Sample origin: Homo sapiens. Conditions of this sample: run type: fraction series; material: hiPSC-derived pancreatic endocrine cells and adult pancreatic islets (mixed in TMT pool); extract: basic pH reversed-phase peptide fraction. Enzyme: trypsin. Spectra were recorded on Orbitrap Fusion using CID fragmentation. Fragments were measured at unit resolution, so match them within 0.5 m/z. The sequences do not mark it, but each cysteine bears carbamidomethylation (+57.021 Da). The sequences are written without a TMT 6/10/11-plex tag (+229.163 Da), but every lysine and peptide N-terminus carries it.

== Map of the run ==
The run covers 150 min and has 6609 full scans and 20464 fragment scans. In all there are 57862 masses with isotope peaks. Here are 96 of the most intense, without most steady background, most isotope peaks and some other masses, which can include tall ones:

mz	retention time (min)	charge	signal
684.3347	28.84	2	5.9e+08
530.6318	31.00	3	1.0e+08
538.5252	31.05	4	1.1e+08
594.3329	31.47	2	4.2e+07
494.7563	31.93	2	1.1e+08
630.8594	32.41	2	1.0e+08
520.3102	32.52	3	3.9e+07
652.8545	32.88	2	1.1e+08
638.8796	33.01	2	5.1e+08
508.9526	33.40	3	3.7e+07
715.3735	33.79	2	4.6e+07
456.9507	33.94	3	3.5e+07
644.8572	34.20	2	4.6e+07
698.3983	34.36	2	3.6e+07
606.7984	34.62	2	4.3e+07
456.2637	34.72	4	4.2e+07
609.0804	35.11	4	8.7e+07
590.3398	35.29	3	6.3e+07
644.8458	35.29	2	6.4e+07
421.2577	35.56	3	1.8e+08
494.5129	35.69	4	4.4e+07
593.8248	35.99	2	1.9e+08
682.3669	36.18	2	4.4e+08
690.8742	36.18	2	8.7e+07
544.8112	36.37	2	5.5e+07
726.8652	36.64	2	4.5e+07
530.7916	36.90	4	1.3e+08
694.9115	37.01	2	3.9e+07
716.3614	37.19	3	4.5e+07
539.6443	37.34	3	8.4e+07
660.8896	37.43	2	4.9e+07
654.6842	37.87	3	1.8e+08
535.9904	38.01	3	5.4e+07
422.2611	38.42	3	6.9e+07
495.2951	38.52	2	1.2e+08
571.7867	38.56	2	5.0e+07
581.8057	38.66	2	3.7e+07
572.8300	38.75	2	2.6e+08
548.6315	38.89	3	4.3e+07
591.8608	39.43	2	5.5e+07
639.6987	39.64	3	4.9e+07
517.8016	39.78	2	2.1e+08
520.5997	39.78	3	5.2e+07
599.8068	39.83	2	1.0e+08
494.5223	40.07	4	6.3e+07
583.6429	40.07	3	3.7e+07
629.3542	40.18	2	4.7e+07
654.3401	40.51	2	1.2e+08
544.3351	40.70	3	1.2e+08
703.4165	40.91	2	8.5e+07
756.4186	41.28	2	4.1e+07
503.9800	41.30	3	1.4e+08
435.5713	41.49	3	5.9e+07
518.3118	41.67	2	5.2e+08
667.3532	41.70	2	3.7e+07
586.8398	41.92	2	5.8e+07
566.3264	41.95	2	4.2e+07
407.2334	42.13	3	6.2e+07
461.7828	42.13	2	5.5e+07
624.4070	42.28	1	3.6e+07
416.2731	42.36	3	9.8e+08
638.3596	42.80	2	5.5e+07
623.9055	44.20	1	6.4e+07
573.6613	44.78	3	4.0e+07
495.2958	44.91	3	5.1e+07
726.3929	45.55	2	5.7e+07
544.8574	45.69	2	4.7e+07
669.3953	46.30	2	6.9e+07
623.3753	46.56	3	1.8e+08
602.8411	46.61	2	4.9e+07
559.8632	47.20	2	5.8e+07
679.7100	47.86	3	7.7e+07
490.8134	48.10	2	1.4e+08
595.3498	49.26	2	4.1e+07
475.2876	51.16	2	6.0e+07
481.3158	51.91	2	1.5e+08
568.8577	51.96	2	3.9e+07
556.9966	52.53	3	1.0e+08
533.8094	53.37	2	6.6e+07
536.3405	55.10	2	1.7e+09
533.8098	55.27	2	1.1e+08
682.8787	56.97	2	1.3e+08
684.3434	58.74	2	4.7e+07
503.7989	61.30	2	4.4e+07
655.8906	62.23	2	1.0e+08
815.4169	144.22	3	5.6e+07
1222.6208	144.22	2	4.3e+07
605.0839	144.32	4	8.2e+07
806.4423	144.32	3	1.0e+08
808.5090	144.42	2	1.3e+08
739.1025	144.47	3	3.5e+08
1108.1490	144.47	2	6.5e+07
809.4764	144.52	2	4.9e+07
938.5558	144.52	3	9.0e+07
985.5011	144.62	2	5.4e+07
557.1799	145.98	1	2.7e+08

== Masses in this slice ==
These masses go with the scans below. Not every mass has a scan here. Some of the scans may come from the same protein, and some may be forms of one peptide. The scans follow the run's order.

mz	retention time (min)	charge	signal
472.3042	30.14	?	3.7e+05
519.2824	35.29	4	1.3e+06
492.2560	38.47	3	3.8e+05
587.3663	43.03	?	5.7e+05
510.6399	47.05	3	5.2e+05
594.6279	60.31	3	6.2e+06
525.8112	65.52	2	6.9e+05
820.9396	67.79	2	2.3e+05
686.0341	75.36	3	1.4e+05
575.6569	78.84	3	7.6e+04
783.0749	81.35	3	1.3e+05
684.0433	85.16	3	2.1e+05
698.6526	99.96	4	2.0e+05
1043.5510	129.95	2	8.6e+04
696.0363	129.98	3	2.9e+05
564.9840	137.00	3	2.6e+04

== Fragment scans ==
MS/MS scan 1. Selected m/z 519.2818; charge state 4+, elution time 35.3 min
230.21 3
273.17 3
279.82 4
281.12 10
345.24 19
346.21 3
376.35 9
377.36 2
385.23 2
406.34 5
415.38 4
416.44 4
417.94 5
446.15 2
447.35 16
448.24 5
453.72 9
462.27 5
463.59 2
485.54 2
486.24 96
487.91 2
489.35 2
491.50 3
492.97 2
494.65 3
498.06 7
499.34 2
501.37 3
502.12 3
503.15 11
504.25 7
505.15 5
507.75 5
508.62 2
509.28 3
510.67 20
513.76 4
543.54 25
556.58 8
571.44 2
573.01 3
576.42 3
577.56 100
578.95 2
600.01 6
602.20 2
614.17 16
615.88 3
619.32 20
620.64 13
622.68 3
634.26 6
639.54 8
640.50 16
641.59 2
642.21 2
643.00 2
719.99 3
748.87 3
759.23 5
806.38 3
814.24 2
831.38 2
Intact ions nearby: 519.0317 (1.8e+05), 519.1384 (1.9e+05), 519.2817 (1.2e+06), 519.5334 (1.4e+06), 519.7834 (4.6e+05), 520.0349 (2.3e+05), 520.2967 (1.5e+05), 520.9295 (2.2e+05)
Peak identities: b1+ (345.24) | y1+ (376.35) | y1+ M+1 (377.36) | y2+ (447.35) | y2+ M+1 (448.24) | b11+++ (486.24) | b13+++ (543.54) | b8++ (573.01) | y14+++ (577.56) | y4+ (619.32) | y10++ (620.64) | y6+ (831.38)
Best hit: DGRFEGRPVPDGDAK 98%

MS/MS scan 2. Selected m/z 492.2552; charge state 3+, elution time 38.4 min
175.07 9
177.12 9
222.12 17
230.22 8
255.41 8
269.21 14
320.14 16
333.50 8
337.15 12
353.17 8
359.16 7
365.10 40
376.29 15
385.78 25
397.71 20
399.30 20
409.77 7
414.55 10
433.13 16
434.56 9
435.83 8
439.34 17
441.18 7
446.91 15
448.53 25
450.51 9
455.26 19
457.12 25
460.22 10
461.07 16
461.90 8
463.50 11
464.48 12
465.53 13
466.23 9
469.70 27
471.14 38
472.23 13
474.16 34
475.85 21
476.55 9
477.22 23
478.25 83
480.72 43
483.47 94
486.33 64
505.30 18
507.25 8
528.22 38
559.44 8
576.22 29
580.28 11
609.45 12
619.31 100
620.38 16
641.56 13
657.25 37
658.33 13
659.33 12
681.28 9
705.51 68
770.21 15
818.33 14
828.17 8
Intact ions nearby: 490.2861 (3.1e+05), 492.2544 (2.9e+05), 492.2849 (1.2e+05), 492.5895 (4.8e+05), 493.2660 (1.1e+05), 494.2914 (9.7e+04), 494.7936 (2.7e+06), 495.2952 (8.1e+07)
Peak identities: y1+ (175.07) | b4++ (353.17) | y6++ (385.78) | y3+ (399.30) | b5++ (409.77) | y7-H2O++ (441.18) | y7++ (450.51) | b6++ (474.16) | b2+ (505.30) | y4+ (528.22) | b3+ (576.22) | y5+ (657.25) | y5+ M+1 (658.33) | b4+ (705.51) | b5+ (818.33)
Best hit: FQAELEESHR 99%

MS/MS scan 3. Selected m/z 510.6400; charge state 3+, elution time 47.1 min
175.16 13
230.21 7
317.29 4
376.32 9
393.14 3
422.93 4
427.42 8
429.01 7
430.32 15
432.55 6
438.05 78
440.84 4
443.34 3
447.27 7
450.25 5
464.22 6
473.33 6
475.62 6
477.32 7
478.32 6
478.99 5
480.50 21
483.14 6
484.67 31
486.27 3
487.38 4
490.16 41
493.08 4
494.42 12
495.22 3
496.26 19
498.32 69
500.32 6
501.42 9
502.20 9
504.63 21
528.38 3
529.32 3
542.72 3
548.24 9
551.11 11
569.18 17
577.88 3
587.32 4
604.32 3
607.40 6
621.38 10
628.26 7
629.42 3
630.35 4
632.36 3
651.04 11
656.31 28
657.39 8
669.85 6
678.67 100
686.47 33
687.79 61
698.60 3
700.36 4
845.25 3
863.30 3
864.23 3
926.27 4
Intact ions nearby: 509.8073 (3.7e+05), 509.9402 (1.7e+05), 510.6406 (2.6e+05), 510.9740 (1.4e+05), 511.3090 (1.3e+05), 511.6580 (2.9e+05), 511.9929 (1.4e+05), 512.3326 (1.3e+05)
Peak identities: y1+ (175.16) | b1+ (317.29) | b5-H2O++ (376.32) | b2+ (430.32) | y5++ (438.05) | y6++ (502.20) | parent-H2O+++ (504.63) | y7++ (551.11) | y8++ (607.40) | b7++ (621.38) | b4+ (656.31) | b4+ M+1 (657.39) | b8++ (678.67)
Best hit: SLPEINKDR 98%

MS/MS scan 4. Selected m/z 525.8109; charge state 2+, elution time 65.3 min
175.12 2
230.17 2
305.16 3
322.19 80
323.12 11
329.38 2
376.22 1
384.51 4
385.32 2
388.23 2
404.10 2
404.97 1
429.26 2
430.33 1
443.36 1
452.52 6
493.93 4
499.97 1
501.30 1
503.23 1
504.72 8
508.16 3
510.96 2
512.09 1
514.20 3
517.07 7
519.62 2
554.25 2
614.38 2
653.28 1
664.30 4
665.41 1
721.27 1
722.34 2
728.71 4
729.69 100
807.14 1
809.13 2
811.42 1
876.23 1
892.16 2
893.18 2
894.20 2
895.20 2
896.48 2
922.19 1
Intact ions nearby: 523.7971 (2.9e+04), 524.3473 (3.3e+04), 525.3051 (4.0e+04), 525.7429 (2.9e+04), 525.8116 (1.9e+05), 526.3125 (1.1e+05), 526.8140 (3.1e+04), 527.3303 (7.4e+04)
Peak identities: y2-NH3+ (305.16) | y2+ (322.19) | b1+ (329.38)
Best hit: VTAIDFR 75%

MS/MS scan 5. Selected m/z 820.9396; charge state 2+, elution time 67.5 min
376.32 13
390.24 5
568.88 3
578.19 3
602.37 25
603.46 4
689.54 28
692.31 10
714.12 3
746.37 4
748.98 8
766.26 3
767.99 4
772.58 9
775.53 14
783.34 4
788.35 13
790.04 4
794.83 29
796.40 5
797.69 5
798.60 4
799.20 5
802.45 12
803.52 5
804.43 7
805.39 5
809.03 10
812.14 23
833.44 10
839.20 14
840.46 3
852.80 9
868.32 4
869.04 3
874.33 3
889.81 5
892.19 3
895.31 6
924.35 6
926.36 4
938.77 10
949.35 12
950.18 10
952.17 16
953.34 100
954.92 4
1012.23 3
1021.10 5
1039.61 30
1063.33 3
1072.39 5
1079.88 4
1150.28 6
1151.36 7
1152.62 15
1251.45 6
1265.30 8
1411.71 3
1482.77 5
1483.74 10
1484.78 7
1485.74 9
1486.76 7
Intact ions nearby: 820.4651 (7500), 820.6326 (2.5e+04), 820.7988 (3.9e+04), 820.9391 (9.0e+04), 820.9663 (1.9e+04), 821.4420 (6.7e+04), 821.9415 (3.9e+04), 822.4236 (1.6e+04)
Peak identities: y1+ (376.32) | b1+ (390.24) | b3+ (578.19) | y3+ (602.37) | y3+ M+1 (603.46) | y4+ (689.54) | b4+ (692.31) | y5+ (802.45) | y5+ M+1 (803.52) | parent-H2O++ (812.14) | b5+ (839.20) | y6+ (949.35) | b7+ (1039.61)
Best hit: CTSNFLSPEK 99%

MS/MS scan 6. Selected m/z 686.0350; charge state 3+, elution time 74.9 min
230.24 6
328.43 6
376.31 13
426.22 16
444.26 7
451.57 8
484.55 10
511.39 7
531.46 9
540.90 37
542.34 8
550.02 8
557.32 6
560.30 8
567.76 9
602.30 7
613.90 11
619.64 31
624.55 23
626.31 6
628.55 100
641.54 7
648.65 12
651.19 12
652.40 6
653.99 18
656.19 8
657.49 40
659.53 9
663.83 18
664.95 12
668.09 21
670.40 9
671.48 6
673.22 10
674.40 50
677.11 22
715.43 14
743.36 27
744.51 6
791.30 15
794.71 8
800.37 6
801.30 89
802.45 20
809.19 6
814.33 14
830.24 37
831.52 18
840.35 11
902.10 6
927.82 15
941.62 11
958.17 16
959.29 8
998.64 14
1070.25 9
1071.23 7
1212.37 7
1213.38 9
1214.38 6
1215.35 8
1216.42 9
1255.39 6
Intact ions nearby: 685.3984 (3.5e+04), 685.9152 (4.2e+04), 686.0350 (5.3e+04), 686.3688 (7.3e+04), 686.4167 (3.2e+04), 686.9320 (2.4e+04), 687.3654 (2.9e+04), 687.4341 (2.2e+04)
Peak identities: b8-H2O++ (540.90) | b8++ (550.02) | b3+ (560.30) | b9++ (613.90) | y11++ (628.55) | b4-NH3+ (656.19) | b10++ (657.49) | b4+ (673.22) | y6+ (743.36) | y6+ M+1 (744.51) | b5+ (801.30) | b5+ M+1 (802.45) | y7+ (830.24) | b15++ (941.62) | y8+ (958.17) | y8+ M+1 (959.29) | y11+ (1255.39)
Best hit: NESLQPSLQSPQTELR 90%

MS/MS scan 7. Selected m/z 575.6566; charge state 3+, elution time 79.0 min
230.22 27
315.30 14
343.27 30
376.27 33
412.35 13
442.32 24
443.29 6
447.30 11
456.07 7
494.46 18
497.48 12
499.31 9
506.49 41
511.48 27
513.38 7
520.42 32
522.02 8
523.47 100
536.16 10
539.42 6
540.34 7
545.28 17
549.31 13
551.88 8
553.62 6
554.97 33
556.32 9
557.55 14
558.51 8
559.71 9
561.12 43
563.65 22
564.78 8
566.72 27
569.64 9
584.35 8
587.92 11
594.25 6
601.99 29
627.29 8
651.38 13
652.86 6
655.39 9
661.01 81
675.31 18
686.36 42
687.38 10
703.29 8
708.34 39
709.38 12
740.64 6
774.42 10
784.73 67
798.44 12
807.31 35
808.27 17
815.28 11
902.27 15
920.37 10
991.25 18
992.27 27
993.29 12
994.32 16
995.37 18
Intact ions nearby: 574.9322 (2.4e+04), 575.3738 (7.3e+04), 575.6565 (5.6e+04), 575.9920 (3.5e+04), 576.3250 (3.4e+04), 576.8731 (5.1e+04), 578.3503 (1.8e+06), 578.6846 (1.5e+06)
Peak identities: y1+ (376.27) | y4++ (412.35) | y5++ (456.07) | b8-H2O++ (511.48) | b3+ (513.38) | b8++ (520.42) | y2+ (523.47) | y6++ (536.16) | b4+ (584.35) | b9++ (601.99) | b5+ (655.39) | b10++ (675.31) | y3+ (686.36) | y3+ M+1 (687.38) | b6+ (815.28)
Best hit: AVLAACSHYFK 99%

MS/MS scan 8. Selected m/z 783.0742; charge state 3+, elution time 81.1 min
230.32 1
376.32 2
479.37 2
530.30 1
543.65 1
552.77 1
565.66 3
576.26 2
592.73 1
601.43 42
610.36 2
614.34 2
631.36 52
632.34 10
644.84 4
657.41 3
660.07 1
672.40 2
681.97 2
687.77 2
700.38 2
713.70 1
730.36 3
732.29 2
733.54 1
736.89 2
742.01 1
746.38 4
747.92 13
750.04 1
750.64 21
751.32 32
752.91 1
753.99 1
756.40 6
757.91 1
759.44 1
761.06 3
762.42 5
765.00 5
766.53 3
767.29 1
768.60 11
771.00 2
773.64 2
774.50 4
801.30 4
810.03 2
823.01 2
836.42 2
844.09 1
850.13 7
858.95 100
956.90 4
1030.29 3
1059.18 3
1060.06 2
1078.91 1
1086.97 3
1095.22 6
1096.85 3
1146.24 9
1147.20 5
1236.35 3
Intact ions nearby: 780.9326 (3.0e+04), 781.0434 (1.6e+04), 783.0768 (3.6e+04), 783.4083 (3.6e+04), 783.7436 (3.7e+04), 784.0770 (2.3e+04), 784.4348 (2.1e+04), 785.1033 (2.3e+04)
Peak identities: b9++ or b4+ (601.43) | y5+ or y11++ (631.36) | b10++ (644.84) | b5+ (700.38) | y6+ (746.38) | b14++ (858.95) | b16++ (956.90) | b18++ (1086.97) | y10+ (1146.24) | y10+ M+1 (1147.20)
Best hit: GTVNVTREDSPSEDPVFLR 99%

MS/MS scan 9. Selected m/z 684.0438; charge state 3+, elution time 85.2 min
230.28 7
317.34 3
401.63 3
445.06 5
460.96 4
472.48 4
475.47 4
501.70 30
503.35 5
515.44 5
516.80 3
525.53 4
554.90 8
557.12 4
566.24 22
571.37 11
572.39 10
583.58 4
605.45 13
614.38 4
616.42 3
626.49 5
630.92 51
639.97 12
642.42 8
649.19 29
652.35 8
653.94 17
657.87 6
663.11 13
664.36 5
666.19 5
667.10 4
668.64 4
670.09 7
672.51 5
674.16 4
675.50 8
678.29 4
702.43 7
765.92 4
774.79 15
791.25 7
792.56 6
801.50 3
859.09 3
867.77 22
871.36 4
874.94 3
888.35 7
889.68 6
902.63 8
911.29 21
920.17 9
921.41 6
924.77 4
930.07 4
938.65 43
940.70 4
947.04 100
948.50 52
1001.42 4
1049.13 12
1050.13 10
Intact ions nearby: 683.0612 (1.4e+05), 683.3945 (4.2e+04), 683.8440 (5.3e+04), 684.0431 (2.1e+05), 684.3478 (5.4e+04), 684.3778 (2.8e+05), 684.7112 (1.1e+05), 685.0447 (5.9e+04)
Peak identities: y7++ (501.70) | y8++ (566.24) | b3+ (663.11) | y4+ (702.43) | y11++ (774.79) | b4+ (791.25) | y5+ (801.50) | y12++ (867.77) | y6+ (888.35) | b5+ (920.17) | b12++ (938.65) | y7+ (1001.42) | b6+ (1049.13) | b6+ M+1 (1050.13)
Best hit: SWCQEELSVAVKR 99%

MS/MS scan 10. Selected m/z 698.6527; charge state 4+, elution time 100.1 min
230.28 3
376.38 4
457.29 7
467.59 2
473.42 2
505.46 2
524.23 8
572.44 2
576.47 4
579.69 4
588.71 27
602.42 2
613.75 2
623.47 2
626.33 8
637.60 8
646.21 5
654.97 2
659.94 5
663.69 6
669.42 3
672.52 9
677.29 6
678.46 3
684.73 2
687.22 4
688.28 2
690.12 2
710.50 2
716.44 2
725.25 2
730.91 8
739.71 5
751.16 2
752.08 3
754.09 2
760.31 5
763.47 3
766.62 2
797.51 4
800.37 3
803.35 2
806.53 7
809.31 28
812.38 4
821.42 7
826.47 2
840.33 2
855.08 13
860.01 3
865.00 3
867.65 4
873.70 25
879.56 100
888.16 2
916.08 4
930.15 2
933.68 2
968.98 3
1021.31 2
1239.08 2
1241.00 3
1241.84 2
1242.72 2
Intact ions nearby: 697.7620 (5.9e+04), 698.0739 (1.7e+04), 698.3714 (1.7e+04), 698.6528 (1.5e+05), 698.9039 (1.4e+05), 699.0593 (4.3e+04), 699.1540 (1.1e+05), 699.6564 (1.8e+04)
Peak identities: y1+ (376.38) | b3+ (473.42) | y3+ (576.47) | y6++ (588.71) | b4+ (602.42) | y10+++ (626.33) | b8++ (637.60) | y8++ (710.50) | y9++ (760.31) | b11++ (809.31) | b12++ (873.70) | y4+ (933.68)
Best hit: TAAENAEKVEDELKAEK 99%

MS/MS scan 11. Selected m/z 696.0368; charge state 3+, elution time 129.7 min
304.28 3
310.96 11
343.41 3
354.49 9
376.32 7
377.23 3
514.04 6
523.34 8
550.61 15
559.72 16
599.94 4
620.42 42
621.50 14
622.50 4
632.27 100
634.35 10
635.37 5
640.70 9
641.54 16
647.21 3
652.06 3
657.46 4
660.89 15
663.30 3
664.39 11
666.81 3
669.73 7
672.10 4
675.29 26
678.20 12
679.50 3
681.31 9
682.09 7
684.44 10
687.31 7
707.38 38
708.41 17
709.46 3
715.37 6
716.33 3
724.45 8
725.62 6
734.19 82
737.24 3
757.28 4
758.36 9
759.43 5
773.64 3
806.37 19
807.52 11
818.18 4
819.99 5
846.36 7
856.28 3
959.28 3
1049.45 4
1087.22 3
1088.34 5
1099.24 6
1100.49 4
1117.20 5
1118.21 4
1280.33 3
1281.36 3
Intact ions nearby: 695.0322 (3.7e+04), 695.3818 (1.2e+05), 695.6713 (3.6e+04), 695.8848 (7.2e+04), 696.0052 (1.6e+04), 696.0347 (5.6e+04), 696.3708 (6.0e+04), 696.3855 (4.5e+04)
Peak identities: y3++ (310.96) | y4++ (354.49) | y1+ (376.32) | y2+ (523.34) | b9++ (559.72) | y3+ (620.42) | y3+ M+1 (621.50) | b4+ (632.27) | b10++ (640.70) | b11-H2O++ (681.31) | y4+ (707.38) | y4+ M+1 (708.41) | b5-H2O+ (715.37) | b12++ (734.19) | y5+ (806.37) | y5+ M+1 (807.52)
Best hit: MGDVTPEGTYVSPFK 99%

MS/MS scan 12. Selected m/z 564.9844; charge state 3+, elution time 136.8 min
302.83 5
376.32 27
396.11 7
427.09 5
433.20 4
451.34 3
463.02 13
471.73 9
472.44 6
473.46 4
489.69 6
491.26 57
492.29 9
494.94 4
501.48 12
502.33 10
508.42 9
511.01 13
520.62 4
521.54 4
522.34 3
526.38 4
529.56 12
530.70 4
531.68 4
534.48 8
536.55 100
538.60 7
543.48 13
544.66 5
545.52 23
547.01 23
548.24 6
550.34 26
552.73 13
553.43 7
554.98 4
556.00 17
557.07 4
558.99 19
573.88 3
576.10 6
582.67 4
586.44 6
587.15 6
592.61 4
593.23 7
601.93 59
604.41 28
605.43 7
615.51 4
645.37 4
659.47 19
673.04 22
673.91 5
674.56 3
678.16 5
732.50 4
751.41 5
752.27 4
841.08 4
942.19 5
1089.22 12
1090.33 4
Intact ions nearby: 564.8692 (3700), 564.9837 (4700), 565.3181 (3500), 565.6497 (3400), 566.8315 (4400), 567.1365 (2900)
Peak identities: y4++ or y1+ (376.32) | b7++ (471.73) | y2+ (491.26) | y2+ M+1 (492.29) | y7++ (511.01) | b8-H2O++ (536.55) | b8++ (545.52) | parent-H2O+++ (558.99) | b9++ (601.93) | y3+ (604.41) | y3+ M+1 (605.43) | b10++ (659.47) | b4+ (673.04) | b4+ M+1 (673.91) | y4+ (751.41) | b7+ (942.19) | b8+ (1089.22) | b8+ M+1 (1090.33)
Best hit: EGWAPATFIDK 99%

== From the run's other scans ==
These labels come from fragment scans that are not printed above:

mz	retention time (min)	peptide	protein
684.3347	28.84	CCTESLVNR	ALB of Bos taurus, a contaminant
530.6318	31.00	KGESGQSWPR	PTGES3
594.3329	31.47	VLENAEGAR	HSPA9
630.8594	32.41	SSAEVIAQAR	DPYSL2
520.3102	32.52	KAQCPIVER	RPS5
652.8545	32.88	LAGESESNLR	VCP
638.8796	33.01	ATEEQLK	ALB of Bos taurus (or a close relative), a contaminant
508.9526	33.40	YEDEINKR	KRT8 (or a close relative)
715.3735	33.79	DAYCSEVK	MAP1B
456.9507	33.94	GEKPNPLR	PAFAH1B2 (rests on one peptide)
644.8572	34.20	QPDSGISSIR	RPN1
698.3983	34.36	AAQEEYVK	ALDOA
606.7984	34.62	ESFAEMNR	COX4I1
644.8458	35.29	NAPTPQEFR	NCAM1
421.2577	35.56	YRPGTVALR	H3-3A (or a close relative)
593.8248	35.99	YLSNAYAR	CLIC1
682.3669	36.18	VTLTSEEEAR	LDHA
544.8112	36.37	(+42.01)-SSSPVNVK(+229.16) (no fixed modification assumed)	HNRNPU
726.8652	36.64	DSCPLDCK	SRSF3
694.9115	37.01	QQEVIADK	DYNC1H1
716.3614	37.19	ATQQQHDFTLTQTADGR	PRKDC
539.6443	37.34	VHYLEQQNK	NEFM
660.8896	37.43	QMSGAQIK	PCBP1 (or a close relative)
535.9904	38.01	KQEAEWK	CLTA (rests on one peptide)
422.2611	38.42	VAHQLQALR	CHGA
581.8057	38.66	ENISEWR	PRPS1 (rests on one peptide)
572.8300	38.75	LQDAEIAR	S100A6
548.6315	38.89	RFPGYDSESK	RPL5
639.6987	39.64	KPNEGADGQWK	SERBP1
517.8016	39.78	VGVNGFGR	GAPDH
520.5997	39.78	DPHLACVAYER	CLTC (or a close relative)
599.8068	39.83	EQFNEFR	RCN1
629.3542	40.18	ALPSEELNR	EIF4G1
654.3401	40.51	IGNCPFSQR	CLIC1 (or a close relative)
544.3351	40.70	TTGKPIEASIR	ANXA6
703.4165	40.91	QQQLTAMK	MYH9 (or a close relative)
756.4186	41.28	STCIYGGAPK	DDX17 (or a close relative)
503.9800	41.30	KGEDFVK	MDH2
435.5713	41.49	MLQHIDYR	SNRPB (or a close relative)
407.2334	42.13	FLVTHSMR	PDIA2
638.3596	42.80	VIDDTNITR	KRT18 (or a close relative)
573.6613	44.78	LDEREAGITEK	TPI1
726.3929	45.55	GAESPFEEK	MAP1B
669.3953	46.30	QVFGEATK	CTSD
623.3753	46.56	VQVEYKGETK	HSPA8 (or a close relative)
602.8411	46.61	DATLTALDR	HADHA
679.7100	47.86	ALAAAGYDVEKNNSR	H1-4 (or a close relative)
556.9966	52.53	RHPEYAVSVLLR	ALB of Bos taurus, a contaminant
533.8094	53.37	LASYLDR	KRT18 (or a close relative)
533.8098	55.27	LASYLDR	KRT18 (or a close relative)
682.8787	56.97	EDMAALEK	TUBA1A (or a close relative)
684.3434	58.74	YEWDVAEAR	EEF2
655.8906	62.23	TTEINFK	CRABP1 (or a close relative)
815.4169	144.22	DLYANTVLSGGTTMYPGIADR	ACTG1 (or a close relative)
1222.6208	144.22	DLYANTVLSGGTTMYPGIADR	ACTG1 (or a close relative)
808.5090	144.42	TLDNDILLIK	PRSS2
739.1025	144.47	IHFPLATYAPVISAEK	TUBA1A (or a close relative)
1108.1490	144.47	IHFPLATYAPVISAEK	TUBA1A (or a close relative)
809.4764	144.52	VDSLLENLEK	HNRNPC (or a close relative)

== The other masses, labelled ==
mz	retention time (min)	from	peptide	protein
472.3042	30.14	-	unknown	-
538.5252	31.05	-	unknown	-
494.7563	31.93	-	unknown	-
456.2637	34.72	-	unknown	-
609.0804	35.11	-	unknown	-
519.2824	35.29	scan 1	DGRFEGRPVPDGDAK	SH3PXD2B
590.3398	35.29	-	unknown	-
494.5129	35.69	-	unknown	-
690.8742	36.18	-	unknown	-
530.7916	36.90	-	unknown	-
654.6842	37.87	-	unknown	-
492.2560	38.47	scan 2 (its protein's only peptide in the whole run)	FQAELEESHR	PCNT (rests on one peptide)
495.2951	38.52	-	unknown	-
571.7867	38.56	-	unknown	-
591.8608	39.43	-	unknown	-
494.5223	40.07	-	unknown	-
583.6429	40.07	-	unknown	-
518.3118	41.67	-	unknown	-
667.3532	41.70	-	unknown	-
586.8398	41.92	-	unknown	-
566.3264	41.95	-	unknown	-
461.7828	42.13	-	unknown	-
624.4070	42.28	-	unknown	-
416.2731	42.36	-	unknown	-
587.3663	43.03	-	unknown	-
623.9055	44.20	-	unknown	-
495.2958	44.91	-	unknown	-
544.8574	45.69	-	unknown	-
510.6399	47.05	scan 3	SLPEINKDR	HEATR5B
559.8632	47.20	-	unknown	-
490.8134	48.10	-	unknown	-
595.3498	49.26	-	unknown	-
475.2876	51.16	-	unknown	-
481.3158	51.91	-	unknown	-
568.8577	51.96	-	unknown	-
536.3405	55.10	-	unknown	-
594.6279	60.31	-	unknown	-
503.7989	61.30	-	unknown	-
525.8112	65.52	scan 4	VTAIDFR (uncertain)	SLC25A13, if the peptide is right
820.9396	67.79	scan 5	CTSNFLSPEK	SORT1
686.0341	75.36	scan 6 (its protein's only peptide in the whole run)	NESLQPSLQSPQTELR	KLHL22 (rests on one peptide)
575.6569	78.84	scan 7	AVLAACSHYFK	ZBTB7B
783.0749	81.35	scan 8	GTVNVTREDSPSEDPVFLR	PRKG1
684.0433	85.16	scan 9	SWCQEELSVAVKR	GCN1
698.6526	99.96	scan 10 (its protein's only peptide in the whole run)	TAAENAEKVEDELKAEK	LRRFIP2 (rests on one peptide)
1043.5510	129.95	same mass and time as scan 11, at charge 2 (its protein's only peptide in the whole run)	MGDVTPEGTYVSPFK	ACOX3 (rests on one peptide)
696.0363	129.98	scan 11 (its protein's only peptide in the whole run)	MGDVTPEGTYVSPFK	ACOX3 (rests on one peptide)
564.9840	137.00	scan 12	EGWAPATFIDK	SH3PXD2B
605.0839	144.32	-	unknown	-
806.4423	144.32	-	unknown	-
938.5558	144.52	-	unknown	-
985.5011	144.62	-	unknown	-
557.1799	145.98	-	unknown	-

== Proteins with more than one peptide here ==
- Scans 1 and 12: 2 peptides of SH3 and PX domain-containing protein 2B (SH3PXD2B, A1X283). These scans cover residues 322-336 and 414-424 of its 911 residues.